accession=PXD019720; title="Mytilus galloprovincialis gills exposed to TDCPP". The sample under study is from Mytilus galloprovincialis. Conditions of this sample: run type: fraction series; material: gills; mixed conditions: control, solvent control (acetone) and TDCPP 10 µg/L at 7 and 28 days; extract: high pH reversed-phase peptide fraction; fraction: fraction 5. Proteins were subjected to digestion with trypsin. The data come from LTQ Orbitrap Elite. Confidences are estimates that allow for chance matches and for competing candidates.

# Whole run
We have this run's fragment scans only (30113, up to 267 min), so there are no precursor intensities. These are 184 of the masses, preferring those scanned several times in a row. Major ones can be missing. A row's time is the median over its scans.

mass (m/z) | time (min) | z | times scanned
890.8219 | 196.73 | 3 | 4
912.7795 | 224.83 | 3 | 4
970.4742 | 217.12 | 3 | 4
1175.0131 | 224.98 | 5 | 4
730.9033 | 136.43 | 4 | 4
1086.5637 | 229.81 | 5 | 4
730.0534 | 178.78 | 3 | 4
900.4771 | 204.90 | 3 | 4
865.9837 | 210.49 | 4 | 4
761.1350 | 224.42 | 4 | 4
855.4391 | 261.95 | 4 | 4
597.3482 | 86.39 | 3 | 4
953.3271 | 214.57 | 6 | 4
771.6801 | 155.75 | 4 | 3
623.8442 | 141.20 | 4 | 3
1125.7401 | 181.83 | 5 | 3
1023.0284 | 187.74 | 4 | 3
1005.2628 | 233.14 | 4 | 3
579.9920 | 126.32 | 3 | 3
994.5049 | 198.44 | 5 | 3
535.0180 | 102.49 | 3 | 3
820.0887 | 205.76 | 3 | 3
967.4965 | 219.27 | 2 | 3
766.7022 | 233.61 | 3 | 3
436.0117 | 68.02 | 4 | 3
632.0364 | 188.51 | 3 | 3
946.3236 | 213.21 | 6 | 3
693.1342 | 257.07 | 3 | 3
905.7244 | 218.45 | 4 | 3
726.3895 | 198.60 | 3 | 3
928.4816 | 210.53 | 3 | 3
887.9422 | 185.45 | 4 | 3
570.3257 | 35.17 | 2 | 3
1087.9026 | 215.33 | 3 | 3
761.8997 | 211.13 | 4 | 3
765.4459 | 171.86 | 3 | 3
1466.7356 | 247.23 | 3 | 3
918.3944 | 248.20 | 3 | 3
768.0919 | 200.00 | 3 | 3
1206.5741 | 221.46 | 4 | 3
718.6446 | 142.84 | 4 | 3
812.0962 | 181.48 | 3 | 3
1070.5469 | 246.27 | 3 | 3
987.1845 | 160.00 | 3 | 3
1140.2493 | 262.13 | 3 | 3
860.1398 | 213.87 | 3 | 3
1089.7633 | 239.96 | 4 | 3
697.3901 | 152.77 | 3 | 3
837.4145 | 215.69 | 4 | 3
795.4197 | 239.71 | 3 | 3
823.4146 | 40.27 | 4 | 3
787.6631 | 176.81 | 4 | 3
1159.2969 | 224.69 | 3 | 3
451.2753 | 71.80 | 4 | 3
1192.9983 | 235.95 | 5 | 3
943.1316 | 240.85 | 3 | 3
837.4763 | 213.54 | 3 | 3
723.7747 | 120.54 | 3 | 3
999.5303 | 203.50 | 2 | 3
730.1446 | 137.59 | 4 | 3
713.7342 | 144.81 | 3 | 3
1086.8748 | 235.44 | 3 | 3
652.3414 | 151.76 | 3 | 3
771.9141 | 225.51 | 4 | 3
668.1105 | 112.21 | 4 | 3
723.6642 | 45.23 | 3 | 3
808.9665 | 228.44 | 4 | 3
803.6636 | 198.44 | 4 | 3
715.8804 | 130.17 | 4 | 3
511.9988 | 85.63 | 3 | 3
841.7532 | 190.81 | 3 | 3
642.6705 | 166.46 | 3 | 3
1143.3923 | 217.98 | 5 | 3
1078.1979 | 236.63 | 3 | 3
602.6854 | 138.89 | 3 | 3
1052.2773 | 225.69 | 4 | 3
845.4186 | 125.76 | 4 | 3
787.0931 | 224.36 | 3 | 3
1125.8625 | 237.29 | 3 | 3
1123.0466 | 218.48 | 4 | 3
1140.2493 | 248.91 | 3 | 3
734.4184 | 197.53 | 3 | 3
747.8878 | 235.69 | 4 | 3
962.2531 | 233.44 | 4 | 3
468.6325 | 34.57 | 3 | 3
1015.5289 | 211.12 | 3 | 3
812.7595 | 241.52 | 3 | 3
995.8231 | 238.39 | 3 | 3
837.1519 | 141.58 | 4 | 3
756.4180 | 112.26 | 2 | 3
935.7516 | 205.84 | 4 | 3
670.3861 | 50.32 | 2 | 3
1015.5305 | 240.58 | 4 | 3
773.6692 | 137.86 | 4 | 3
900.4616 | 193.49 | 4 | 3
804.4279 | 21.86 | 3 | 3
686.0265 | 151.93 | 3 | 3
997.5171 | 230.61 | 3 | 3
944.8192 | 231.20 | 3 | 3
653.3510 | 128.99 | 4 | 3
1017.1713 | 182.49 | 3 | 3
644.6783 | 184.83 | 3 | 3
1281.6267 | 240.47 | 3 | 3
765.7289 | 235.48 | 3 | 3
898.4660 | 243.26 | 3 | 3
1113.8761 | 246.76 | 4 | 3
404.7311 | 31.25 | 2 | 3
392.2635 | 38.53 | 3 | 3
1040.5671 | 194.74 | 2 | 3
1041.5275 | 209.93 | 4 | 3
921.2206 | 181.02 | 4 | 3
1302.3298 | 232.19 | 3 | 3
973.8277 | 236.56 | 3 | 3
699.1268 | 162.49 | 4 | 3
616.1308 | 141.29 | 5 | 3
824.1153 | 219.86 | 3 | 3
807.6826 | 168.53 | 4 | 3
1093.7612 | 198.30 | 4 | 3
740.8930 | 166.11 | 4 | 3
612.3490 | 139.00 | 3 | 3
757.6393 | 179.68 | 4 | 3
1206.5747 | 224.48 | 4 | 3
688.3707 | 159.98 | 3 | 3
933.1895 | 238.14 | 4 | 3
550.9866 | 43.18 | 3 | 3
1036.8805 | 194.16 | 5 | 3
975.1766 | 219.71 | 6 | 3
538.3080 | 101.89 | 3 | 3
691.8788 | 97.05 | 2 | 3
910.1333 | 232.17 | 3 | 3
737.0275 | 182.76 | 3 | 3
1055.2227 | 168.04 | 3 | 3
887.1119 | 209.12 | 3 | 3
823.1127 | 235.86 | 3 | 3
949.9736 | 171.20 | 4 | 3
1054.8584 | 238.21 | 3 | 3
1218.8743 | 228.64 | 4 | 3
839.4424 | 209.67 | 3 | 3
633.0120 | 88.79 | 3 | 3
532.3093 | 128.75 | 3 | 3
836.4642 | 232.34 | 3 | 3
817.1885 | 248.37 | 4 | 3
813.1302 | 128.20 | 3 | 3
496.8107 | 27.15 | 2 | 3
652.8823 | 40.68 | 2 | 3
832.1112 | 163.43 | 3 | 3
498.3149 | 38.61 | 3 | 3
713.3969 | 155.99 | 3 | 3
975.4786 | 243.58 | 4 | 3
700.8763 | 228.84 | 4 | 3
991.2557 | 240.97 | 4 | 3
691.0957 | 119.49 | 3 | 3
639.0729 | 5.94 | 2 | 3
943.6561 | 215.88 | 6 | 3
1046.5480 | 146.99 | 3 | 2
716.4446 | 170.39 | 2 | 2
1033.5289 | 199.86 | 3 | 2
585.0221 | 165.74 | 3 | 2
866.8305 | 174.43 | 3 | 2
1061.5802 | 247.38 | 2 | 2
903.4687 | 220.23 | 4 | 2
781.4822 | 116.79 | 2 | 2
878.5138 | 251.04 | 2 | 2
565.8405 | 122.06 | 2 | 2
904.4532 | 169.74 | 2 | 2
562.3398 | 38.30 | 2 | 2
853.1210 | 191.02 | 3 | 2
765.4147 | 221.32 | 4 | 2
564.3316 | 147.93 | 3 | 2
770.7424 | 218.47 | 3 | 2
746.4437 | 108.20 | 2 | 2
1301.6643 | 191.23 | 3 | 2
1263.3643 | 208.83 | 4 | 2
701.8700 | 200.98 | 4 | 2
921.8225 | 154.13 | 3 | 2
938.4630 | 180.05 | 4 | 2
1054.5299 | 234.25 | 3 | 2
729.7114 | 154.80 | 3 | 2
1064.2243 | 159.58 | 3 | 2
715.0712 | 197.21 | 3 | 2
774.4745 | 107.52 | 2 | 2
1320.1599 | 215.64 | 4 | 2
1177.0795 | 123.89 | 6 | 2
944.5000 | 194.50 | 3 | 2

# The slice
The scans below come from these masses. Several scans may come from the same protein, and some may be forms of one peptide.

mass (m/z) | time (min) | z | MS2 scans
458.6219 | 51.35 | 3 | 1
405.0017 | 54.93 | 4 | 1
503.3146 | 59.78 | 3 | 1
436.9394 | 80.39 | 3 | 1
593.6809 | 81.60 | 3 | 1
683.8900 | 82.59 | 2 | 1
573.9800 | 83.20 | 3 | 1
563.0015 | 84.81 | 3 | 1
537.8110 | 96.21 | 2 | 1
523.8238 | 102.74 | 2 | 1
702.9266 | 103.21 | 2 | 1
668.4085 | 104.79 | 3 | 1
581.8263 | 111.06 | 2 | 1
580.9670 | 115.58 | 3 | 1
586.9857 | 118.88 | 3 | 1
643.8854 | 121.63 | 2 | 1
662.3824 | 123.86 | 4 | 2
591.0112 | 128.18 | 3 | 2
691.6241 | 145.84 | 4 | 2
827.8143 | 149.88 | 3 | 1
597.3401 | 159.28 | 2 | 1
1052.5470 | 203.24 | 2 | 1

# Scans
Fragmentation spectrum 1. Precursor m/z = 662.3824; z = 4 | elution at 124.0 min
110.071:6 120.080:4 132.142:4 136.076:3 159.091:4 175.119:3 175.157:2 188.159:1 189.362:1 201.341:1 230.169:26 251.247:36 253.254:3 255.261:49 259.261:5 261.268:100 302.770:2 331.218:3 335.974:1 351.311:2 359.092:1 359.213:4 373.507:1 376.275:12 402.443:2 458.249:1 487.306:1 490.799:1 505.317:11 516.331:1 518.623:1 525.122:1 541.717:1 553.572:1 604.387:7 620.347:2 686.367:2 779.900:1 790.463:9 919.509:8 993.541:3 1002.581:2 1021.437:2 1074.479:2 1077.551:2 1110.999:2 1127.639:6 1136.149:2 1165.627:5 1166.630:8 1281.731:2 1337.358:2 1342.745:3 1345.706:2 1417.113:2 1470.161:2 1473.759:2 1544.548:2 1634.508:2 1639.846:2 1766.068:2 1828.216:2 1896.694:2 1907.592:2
Interpretation: [+229.1629]-EK[+229.1629]GPQEGWK[+229.1629]EWVEK[+229.1629] (0.98)
Peak annotations:
- 159.091: imm. W
- 230.169: intact tag
- 331.218: a1
- 359.213: b1
- 376.275: y1
- 487.306: y2-H2O
- 490.799: b5-H2O^2+
- 505.317: y2
- 604.387: y3
- 790.463: y4
- 919.509: y5
- 1127.639: b6
- 1136.149: y13-NH3^2+

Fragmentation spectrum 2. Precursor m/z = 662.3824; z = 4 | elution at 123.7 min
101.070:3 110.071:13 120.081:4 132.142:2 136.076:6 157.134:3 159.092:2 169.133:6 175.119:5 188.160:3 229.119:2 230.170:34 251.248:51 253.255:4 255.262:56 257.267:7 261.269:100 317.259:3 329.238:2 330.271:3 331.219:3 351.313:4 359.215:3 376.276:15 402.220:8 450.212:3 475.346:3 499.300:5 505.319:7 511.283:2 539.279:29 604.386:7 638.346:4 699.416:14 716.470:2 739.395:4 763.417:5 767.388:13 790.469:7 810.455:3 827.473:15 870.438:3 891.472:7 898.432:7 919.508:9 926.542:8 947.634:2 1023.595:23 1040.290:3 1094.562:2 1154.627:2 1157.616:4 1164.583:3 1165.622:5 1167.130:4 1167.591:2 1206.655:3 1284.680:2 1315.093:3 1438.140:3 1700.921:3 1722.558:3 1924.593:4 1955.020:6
Same precursor as scan 1 and at about the same time. Recurring here: scan 1's b1, y1, y2, y3, y4 and y5.
Interpretation: [+229.1629]-EK[+229.1629]GPQEGWK[+229.1629]EWVEK[+229.1629] (0.90)
Peak annotations:
- 101.070: imm. Q
- 159.092: imm. W
- 230.170: intact tag
- 331.219: a1
- 359.215: b1
- 376.276: y1
- 505.319: y2
- 604.386: y3
- 716.470: b2
- 790.469: y4
- 919.508: y5

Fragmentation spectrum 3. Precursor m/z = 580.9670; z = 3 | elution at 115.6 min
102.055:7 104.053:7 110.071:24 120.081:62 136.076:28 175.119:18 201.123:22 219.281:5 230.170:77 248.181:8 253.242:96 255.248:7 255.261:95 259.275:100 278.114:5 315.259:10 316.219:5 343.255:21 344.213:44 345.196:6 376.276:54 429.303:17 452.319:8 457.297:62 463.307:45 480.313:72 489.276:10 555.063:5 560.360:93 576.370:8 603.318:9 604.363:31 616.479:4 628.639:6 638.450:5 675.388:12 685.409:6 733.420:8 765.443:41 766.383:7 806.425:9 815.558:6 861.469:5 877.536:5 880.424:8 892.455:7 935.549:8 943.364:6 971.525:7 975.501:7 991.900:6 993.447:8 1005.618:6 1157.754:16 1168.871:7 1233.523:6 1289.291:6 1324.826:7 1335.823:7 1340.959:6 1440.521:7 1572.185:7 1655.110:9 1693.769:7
Interpretation: [+229.1629]-NLFQENYNNSIR (0.99)
Peak annotations:
- 102.055: imm. E
- 120.081: imm. F
- 136.076: imm. Y
- 175.119: y1
- 230.170: intact tag
- 316.219: a1
- 344.213: b1
- 429.303: a2
- 457.297: b2
- 489.276: y4
- 576.370: a3
- 603.318: y5
- 604.363: b3
- 766.383: y6
- 861.469: b5
- 880.424: y7
- 975.501: b6

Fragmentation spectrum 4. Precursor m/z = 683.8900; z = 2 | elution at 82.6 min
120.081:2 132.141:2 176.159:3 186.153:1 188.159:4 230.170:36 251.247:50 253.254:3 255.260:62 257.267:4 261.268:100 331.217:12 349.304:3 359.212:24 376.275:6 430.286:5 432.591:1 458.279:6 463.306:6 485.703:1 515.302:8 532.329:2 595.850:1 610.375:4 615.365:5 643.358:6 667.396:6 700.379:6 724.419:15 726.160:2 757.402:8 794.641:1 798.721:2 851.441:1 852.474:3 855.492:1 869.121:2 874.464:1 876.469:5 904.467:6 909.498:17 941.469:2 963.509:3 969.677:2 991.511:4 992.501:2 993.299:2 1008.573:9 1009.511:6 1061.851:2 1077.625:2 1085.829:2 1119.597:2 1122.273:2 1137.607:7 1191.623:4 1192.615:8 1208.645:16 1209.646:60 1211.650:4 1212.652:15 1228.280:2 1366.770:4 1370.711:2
Interpretation: [+229.1629]-EVGQGGFSK[+229.1629] (0.99)
Peak annotations:
- 120.081: imm. F
- 230.170: intact tag
- 331.217: a1
- 359.212: b1
- 376.275: y1
- 430.286: a2
- 458.279: b2
- 463.306: y2
- 515.302: b3
- 610.375: y3
- 615.365: a4
- 643.358: b4
- 667.396: y4
- 700.379: b5
- 724.419: y5
- 757.402: b6
- 852.474: y6
- 904.467: b7
- 909.498: y7
- 963.509: a8
- 991.511: b8
- 1008.573: y8
- 1366.770: parent

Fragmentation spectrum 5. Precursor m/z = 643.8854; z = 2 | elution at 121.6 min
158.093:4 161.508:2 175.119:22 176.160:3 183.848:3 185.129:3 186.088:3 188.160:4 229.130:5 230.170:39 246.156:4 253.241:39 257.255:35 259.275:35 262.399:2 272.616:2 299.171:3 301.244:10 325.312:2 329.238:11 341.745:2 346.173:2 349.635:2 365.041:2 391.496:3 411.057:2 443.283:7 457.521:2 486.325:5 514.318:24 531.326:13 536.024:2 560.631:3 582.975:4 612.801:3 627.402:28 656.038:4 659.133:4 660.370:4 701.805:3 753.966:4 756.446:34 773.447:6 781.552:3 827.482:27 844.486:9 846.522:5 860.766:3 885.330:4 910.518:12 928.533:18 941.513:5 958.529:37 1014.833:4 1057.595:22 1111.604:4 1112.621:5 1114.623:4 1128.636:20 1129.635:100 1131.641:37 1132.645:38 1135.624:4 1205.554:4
Interpretation: [+229.1629]-VNALEATLAR (0.99)
Peak annotations:
- 158.093: y1-NH3
- 175.119: y1
- 229.130: y2-NH3
- 230.170: intact tag
- 246.156: y2
- 299.171: internal-NAL
- 301.244: a1
- 329.238: b1
- 443.283: b2
- 486.325: a3
- 514.318: b3
- 531.326: y5
- 627.402: b4
- 660.370: y6
- 756.446: b5
- 773.447: y7
- 827.482: b6
- 844.486: y8
- 910.518: b7-H2O
- 928.533: b7
- 941.513: y9-NH3
- 958.529: y9

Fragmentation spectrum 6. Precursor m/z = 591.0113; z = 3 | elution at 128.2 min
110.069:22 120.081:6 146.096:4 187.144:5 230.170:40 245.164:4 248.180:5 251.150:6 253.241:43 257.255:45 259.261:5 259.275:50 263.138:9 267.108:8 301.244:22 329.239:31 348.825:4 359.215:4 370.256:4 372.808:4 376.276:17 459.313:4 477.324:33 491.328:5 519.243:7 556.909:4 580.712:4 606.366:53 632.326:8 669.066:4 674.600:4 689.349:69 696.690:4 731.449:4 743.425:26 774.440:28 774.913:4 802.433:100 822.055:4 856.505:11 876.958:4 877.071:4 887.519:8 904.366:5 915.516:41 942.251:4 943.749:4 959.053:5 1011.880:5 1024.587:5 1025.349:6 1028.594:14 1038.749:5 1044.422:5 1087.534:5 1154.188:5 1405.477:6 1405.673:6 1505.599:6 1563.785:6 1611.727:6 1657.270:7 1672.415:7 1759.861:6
Interpretation: [+229.1629]-EC[+57.0215]LGLLLHETK[+229.1629] (0.99)
Peak annotations:
- 110.069: imm. H
- 230.170: intact tag
- 251.150: internal-LH
- 267.108: internal-HE
- 359.215: b1
- 376.276: y1
- 459.313: y2-H2O
- 477.324: y2
- 519.243: b2
- 606.366: y3
- 632.326: b3
- 689.349: b4
- 743.425: y4
- 774.440: a5
- 802.433: b5
- 856.505: y5
- 887.519: a6
- 915.516: b6
- 1028.594: b7

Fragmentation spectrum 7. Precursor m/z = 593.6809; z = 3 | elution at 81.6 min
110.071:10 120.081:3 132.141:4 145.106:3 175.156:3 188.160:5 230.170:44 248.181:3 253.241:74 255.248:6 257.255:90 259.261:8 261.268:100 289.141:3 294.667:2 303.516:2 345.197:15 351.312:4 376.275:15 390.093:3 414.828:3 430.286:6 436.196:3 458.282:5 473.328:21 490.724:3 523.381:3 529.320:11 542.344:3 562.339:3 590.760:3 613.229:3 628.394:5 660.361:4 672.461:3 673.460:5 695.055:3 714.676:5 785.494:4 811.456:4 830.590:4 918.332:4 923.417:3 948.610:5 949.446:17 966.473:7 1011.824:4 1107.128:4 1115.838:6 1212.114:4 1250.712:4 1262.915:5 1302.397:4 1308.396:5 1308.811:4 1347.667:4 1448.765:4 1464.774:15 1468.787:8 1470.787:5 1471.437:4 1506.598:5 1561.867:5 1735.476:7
Interpretation: [+229.1629]-DIAMSSDK[+229.1629]PK[+229.1629] (0.99)
Peak annotations:
- 230.170: intact tag
- 345.197: b1
- 376.275: y1
- 430.286: a2
- 458.282: b2
- 473.328: y2
- 529.320: b3
- 660.361: b4
- 830.590: y3
- 949.446: b7
- 1250.712: y7

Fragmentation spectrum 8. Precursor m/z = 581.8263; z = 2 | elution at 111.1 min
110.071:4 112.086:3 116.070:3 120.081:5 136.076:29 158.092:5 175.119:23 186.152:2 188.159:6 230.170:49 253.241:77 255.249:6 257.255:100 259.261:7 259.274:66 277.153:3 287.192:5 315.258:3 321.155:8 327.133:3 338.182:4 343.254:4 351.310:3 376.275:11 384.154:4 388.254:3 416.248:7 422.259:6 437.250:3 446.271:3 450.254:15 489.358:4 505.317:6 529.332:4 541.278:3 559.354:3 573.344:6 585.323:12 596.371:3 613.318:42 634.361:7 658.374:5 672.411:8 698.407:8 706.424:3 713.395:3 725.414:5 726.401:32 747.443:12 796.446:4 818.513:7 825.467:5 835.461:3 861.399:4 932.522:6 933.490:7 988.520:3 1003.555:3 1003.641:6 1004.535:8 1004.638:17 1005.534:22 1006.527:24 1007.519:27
Interpretation: [+229.1629]-GYYLVYR (0.99)
Peak annotations:
- 112.086: imm. R-NH3
- 136.076: imm. Y
- 158.092: y1-NH3
- 175.119: y1
- 230.170: intact tag
- 287.192: b1
- 321.155: y2-NH3
- 338.182: y2
- 422.259: a2
- 437.250: y3
- 450.254: b2
- 585.323: a3
- 613.318: b3
- 698.407: a4
- 713.395: y5
- 726.401: b4
- 825.467: b5

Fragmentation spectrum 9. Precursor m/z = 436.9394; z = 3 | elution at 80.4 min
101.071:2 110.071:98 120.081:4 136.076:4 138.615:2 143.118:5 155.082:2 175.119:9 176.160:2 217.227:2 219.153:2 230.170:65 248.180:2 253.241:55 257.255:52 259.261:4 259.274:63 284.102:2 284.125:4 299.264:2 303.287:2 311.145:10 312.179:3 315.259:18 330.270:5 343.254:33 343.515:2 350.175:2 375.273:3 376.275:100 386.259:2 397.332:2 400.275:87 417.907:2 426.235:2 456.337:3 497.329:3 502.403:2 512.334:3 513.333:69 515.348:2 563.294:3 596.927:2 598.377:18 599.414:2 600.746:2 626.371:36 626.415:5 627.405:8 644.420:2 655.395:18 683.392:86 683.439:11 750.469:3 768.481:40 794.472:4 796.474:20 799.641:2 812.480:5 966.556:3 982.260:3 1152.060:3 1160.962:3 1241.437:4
Interpretation: [+229.1629]-IGPEGLHK[+229.1629] (0.99)
Peak annotations:
- 110.071: imm. H
- 155.082: internal-GP
- 230.170: intact tag
- 284.125: internal-GPE
- 315.259: a1
- 343.254: b1
- 376.275: y1
- 400.275: b2
- 497.329: b3
- 513.333: y2
- 598.377: a4
- 626.371: b4
- 626.415: y3
- 655.395: a5
- 683.392: b5
- 683.439: y4
- 768.481: a6
- 794.472: y5-H2O
- 796.474: b6
- 812.480: y5
- 966.556: y7

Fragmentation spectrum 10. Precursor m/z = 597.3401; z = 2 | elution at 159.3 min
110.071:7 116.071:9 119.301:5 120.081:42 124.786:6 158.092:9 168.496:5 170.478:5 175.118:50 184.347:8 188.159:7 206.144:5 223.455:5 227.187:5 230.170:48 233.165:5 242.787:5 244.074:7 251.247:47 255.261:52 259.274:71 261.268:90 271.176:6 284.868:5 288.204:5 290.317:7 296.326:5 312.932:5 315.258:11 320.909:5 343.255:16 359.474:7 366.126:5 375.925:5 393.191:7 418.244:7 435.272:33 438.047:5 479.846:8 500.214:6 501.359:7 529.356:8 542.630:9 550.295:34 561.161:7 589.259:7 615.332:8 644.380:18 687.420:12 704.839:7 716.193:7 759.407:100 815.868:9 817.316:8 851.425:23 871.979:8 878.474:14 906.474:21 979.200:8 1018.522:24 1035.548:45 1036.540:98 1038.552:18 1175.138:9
Interpretation: [+229.1629]-LSVDDFLR (0.99)
Peak annotations:
- 120.081: imm. F
- 158.092: y1-NH3
- 175.118: y1
- 230.170: intact tag
- 271.176: y2-NH3
- 288.204: y2
- 315.258: a1
- 343.255: b1
- 418.244: y3-NH3
- 435.272: y3
- 501.359: a3
- 529.356: b3
- 550.295: y4
- 644.380: b4
- 759.407: b5
- 851.425: y7
- 906.474: b6

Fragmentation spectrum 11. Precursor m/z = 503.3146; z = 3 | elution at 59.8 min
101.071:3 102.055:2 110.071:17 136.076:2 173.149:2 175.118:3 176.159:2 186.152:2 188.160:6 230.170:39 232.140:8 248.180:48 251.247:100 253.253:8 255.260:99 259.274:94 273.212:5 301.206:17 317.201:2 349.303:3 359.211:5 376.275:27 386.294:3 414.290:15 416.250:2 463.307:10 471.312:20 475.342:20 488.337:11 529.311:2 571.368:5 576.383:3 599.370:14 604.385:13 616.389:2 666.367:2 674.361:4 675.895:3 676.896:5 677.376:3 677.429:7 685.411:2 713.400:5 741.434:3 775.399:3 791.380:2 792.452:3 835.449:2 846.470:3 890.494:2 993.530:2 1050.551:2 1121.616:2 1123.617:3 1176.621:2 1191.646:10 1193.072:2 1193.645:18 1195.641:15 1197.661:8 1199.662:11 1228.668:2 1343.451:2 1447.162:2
Interpretation: [+229.1629]-EK[+229.1629]DTISK[+229.1629] (0.90)
Peak annotations:
- 102.055: imm. E
- 230.170: intact tag
- 359.211: b1
- 376.275: y1
- 416.250: b3^2+
- 463.307: y2
- 576.383: y3
- 677.429: y4
- 792.452: y5

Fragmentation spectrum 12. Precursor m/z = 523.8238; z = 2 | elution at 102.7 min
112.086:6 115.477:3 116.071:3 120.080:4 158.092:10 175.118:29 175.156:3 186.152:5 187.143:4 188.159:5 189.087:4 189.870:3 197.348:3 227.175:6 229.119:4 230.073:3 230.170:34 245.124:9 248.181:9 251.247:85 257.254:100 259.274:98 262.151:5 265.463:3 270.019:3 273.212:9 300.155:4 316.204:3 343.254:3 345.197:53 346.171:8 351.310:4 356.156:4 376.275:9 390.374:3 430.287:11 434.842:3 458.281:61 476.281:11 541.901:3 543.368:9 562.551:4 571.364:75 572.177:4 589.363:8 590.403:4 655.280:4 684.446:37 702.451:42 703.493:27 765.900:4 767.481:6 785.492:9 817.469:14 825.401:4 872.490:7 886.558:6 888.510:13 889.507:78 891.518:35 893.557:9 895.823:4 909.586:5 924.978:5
Interpretation: [+229.1629]-DLLLTSR (0.99)
Peak annotations:
- 112.086: imm. R-NH3
- 158.092: y1-NH3
- 175.118: y1
- 230.170: intact tag
- 245.124: y2-NH3
- 262.151: y2
- 345.197: b1
- 346.171: y3-NH3
- 430.287: a2
- 458.281: b2
- 476.281: y4
- 543.368: a3
- 571.364: b3
- 589.363: y5
- 684.446: b4
- 702.451: y6
- 767.481: b5-H2O
- 785.492: b5

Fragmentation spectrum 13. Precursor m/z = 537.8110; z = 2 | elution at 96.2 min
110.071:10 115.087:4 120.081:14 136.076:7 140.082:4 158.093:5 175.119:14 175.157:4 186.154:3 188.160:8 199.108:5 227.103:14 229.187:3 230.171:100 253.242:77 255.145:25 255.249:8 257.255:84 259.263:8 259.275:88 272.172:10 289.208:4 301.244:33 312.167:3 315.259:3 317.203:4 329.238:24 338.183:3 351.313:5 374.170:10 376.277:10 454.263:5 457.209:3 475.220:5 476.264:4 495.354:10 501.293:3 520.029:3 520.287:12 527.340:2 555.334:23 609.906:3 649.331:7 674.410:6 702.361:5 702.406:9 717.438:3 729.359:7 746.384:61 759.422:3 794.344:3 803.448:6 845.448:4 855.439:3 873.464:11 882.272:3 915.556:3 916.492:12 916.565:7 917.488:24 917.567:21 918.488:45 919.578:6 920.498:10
Interpretation: [+229.1629]-VPEFTPR (0.99)
Peak annotations:
- 120.081: imm. F
- 158.093: y1-NH3
- 175.119: y1
- 230.171: intact tag
- 255.145: y2-NH3
- 272.172: y2
- 301.244: a1
- 329.238: b1
- 374.170: internal-PEF
- 475.220: internal-PEFT
- 520.287: y4
- 527.340: a3
- 555.334: b3
- 649.331: y5
- 674.410: a4
- 702.406: b4
- 729.359: y6-NH3
- 746.384: y6
- 803.448: b5

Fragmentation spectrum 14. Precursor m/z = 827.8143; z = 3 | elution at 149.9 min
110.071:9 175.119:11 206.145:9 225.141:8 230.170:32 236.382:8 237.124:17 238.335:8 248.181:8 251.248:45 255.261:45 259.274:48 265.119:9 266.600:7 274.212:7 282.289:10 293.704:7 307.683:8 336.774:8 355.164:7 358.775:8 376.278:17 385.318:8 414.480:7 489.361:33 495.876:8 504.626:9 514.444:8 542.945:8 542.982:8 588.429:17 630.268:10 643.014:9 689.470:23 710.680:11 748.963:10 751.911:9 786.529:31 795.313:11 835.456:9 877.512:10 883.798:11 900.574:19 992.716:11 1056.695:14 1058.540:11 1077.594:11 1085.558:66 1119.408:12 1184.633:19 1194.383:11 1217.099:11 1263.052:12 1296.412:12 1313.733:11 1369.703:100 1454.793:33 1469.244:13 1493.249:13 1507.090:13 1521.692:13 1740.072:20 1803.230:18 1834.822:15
Interpretation: TYIPRPEVEVQGIVNPTVLK[+229.1629] (0.99)
Peak annotations:
- 230.170: intact tag
- 237.124: a2
- 265.119: b2
- 376.278: y1
- 489.361: y2
- 588.429: y3
- 689.470: y4
- 786.529: y5
- 877.512: y14^2+
- 900.574: y6
- 1085.558: b9
- 1184.633: b10
- 1369.703: b12

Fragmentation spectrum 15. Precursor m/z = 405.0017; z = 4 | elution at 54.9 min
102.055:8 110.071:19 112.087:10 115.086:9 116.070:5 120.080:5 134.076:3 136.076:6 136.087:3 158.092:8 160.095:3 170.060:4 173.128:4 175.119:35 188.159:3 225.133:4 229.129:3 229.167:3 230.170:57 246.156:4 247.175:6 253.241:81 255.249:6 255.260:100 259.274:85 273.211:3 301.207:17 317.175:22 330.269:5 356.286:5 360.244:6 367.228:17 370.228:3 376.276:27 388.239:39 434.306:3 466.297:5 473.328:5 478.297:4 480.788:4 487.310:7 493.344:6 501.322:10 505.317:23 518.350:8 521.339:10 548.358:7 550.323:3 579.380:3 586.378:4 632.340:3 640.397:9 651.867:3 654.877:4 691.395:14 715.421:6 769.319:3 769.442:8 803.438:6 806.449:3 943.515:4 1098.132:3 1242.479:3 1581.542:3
Interpretation: [+229.1629]-ASLREVEK[+229.1629]AR (0.95)
Peak annotations:
- 102.055: imm. E
- 112.087: imm. R-NH3
- 158.092: y1-NH3
- 175.119: y1
- 229.129: y2-NH3
- 230.170: intact tag
- 246.156: y2
- 273.211: a1
- 301.207: b1
- 360.244: a2
- 370.228: b2-H2O
- 388.239: b2
- 473.328: a3
- 480.788: y6^2+
- 501.322: b3
- 550.323: y7-NH3^2+
- 586.378: internal-VEK[+229.1629]
- 640.397: b4-NH3
- 715.421: internal-EVEK[+229.1629]
- 769.442: b5-NH3

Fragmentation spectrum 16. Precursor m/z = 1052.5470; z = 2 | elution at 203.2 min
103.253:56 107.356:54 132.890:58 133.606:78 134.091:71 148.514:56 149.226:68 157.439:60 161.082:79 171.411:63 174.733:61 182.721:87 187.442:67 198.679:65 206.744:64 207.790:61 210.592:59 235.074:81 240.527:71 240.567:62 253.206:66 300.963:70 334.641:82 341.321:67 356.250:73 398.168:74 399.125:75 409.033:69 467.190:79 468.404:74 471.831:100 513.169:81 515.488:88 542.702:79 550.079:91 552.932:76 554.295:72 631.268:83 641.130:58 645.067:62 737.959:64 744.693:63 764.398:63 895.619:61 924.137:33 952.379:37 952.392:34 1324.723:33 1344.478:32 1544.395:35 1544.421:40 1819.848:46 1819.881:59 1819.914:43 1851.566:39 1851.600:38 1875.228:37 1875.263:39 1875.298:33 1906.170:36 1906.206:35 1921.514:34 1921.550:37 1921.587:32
Interpretation: unassigned

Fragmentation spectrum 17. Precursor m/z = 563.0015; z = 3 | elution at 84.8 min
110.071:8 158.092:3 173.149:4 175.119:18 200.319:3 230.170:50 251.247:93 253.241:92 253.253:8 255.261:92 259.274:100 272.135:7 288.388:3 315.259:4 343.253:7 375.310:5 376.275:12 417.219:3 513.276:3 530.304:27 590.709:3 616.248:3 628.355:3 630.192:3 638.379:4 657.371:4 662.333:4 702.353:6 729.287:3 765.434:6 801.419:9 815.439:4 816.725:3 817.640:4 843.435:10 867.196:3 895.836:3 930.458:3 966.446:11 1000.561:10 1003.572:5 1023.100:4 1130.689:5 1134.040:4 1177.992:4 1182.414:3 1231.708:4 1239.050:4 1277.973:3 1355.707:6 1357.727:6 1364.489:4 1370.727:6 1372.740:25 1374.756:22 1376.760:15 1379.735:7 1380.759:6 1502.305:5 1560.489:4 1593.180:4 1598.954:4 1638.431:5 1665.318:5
Interpretation: [+229.1629]-LGK[+229.1629]EVGDLQNR (0.90)
Peak annotations:
- 158.092: y1-NH3
- 175.119: y1
- 230.170: intact tag
- 272.135: y2-NH3
- 315.259: a1
- 343.253: b1
- 417.219: y3
- 513.276: y4-NH3
- 530.304: y4
- 702.353: y6
- 801.419: y7
- 930.458: y8

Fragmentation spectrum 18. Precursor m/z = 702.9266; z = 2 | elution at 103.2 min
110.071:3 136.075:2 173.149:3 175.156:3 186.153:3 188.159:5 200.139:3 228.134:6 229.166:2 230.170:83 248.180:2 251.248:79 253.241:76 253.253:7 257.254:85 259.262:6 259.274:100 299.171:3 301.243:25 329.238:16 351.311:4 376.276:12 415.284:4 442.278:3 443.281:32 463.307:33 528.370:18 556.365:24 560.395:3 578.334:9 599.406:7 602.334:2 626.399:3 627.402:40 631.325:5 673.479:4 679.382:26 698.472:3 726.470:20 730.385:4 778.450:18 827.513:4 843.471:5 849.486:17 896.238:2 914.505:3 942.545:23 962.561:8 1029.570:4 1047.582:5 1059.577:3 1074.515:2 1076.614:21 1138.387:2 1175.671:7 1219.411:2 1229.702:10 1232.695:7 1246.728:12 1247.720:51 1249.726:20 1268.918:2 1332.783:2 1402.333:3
Interpretation: [+229.1629]-VNLAVTDSK[+229.1629] (0.99)
Peak annotations:
- 230.170: intact tag
- 299.171: internal-NLA
- 301.243: a1
- 329.238: b1
- 376.276: y1
- 415.284: a2
- 443.281: b2
- 463.307: y2
- 528.370: a3
- 556.365: b3
- 578.334: y3
- 599.406: a4
- 627.402: b4
- 679.382: y4
- 698.472: a5
- 726.470: b5
- 778.450: y5
- 827.513: b6
- 849.486: y6
- 942.545: b7
- 1029.570: b8
- 1076.614: y8

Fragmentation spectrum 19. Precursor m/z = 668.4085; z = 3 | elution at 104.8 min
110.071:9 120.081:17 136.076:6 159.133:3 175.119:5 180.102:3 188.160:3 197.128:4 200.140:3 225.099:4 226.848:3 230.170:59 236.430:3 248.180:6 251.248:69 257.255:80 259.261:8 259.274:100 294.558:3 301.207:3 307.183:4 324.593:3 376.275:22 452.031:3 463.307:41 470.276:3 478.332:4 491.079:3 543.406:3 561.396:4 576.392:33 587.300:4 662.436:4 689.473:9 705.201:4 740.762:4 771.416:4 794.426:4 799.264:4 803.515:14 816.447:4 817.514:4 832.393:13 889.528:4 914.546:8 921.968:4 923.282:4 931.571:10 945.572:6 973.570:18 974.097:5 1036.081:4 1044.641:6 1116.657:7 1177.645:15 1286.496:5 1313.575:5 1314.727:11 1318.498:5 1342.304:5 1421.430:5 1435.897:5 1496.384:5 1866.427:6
Interpretation: [+229.1629]-K[+229.1629]EEQVQNLISK[+229.1629] (0.99)
Peak annotations:
- 230.170: intact tag
- 376.275: y1
- 463.307: y2
- 576.392: y3
- 689.473: y4
- 803.515: y5
- 817.514: a3
- 914.546: y6-NH3
- 931.571: y6
- 945.572: a4
- 973.570: b4
- 1314.727: b7

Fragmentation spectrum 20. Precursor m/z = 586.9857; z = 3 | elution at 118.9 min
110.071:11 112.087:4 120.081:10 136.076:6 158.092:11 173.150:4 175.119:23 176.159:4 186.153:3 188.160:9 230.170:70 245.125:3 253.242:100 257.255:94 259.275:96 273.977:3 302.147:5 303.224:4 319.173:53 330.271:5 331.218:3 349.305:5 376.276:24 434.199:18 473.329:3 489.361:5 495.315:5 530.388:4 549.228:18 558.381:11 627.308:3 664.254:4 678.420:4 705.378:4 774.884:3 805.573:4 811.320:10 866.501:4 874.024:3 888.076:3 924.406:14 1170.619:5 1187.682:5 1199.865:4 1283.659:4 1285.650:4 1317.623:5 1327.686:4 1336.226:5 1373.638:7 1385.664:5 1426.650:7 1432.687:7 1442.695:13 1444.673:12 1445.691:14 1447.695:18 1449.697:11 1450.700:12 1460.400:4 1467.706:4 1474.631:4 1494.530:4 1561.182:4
Interpretation: [+229.1629]-TFK[+229.1629]IFDDDGSR (0.99)
Peak annotations:
- 112.087: imm. R-NH3
- 120.081: imm. F
- 158.092: y1-NH3
- 175.119: y1
- 230.170: intact tag
- 245.125: y2-NH3
- 302.147: y3-NH3
- 303.224: a1
- 319.173: y3
- 331.218: b1
- 434.199: y4
- 549.228: y5
- 664.254: y6
- 811.320: y7
- 924.406: y8

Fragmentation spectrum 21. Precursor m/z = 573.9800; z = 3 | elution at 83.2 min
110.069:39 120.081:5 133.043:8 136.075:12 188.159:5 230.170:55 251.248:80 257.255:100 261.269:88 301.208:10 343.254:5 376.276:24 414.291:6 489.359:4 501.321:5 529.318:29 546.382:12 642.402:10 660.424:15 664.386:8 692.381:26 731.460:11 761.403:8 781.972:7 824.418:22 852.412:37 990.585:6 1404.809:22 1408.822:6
Interpretation: [+229.1629]-LGEYC[+57.0215]HANGIK[+229.1629] (0.99)
Peak annotations:
- 110.069: imm. H
- 133.043: imm. C(cam)
- 136.075: imm. Y
- 230.170: intact tag
- 343.254: b1
- 376.276: y1
- 489.359: y2
- 501.321: a3
- 529.318: b3
- 546.382: y3
- 660.424: y4
- 664.386: a4
- 692.381: b4
- 731.460: y5
- 824.418: a5
- 852.412: b5

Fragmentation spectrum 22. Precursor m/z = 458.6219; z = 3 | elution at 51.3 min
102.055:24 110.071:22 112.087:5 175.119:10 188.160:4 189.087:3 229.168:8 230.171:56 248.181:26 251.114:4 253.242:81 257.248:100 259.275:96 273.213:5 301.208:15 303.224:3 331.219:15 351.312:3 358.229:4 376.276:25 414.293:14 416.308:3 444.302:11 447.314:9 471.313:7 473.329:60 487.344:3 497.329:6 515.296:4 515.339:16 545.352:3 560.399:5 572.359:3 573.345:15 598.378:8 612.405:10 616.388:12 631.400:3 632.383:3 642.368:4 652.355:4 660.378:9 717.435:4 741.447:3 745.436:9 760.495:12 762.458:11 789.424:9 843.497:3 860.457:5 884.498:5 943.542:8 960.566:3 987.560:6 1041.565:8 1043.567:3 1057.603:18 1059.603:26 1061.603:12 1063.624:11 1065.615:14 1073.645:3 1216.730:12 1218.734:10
Interpretation: [+229.1629]-ALTTERPK[+229.1629] (0.99)
Peak annotations:
- 102.055: imm. E
- 112.087: imm. R-NH3
- 230.171: intact tag
- 273.213: a1
- 301.208: b1
- 376.276: y1
- 414.293: b2
- 473.329: y2
- 487.344: a3
- 497.329: b3-H2O
- 515.339: b3
- 598.378: b4-H2O
- 612.405: y3-NH3
- 616.388: b4
- 717.435: a5
- 741.447: y4-NH3
- 745.436: b5
- 884.498: b6-NH3
- 943.542: y6-NH3
- 960.566: y6
- 1073.645: y7

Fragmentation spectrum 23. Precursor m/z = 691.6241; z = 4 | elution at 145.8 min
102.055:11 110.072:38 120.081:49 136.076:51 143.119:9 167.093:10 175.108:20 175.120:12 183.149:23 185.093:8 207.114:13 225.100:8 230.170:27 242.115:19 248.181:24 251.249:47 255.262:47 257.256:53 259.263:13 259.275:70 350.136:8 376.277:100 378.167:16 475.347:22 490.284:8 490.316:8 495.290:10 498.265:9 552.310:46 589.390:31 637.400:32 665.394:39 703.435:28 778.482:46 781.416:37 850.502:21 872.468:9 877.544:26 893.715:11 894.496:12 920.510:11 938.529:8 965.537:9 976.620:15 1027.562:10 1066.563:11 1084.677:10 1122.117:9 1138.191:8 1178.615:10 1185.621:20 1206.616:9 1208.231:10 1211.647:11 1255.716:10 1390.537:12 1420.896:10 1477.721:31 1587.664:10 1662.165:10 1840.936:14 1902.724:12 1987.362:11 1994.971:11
Interpretation: no reliable match

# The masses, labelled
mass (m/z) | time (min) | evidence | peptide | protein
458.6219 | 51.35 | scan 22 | [+229.1629]-ALTTERPK[+229.1629] | E1 ubiquitin-activating enzyme (A0A8B6GA99)
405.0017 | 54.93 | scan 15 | [+229.1629]-ASLREVEK[+229.1629]AR | Rootletin (A0A8B6DTX0)
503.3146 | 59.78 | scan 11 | [+229.1629]-EK[+229.1629]DTISK[+229.1629] | Rootletin (A0A8B6DTX0)
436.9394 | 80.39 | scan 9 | [+229.1629]-IGPEGLHK[+229.1629] | a variant or close relative of Uncharacterized protein (A0A8B6CXF7)
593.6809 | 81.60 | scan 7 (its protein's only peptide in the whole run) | [+229.1629]-DIAMSSDK[+229.1629]PK[+229.1629] | COP9 signalosome complex subunit 7 (A0A8B6E3P9) (rests on one peptide)
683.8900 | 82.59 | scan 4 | [+229.1629]-EVGQGGFSK[+229.1629] | Amine oxidase domain-containing protein (A0A8B6G0H6)
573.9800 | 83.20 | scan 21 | [+229.1629]-LGEYC[+57.0215]HANGIK[+229.1629] | E1 ubiquitin-activating enzyme (A0A8B6GA99)
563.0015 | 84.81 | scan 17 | [+229.1629]-LGK[+229.1629]EVGDLQNR | Rootletin (A0A8B6DTX0)
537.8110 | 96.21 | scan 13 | [+229.1629]-VPEFTPR | E1 ubiquitin-activating enzyme (A0A8B6GA99)
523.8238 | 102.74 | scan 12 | [+229.1629]-DLLLTSR | Uncharacterized protein (A0A8B6CXF7)
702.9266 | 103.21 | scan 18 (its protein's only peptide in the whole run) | [+229.1629]-VNLAVTDSK[+229.1629] | p24 family protein delta-1 (A0A8B6EG22) (rests on one peptide)
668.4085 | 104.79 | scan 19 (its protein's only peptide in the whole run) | [+229.1629]-K[+229.1629]EEQVQNLISK[+229.1629] | Peroxisomal trans-2-enoyl-CoA reductase (A0A8B6DQA6) (rests on one peptide)
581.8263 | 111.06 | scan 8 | [+229.1629]-GYYLVYR | Cathepsin F (A0A8B6GN74)
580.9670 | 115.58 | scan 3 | [+229.1629]-NLFQENYNNSIR | E1 ubiquitin-activating enzyme (A0A8B6GA99)
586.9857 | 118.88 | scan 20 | [+229.1629]-TFK[+229.1629]IFDDDGSR | EF-hand domain-containing protein (A0A3R5Q145)
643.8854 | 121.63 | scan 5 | [+229.1629]-VNALEATLAR | Rootletin (A0A8B6DTX0)
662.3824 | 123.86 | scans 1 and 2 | [+229.1629]-EK[+229.1629]GPQEGWK[+229.1629]EWVEK[+229.1629] | Amine oxidase domain-containing protein (A0A8B6G0H6)
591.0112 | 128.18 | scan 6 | [+229.1629]-EC[+57.0215]LGLLLHETK[+229.1629] | Uncharacterized protein (A0A8B6CXF7)
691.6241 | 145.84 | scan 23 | unknown | -
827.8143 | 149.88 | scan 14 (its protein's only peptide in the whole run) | TYIPRPEVEVQGIVNPTVLK[+229.1629] | Major vault protein (A0A8B6H617) (rests on one peptide)
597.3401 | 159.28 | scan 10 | [+229.1629]-LSVDDFLR | Amine oxidase domain-containing protein (A0A8B6G0H6)
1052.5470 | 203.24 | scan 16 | unknown | -

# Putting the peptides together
- Scans 1, 2, 4 and 10: 3 peptides of Amine oxidase domain-containing protein (MGAL_10B084711, A0A8B6G0H6). These scans cover residues 246-259, 263-270 and 437-445 of its 584 residues.
- Scans 3, 13, 21 and 22: 4 peptides of E1 ubiquitin-activating enzyme (MGAL_10B049942, A0A8B6GA99). These scans cover residues 179-189, 673-680, 691-702 and 776-782 of its 1039 residues.
- Scans 5, 11, 15 and 17: 4 peptides of Rootletin (MGAL_10B030738, A0A8B6DTX0). These scans cover residues 1250-1256, 1305-1314, 1338-1348 and 1451-1460 of its 1630 residues.
- Scans 6, 9 and 12: 3 peptides of Uncharacterized protein (MGAL_10B007446, A0A8B6CXF7) or of its close relatives.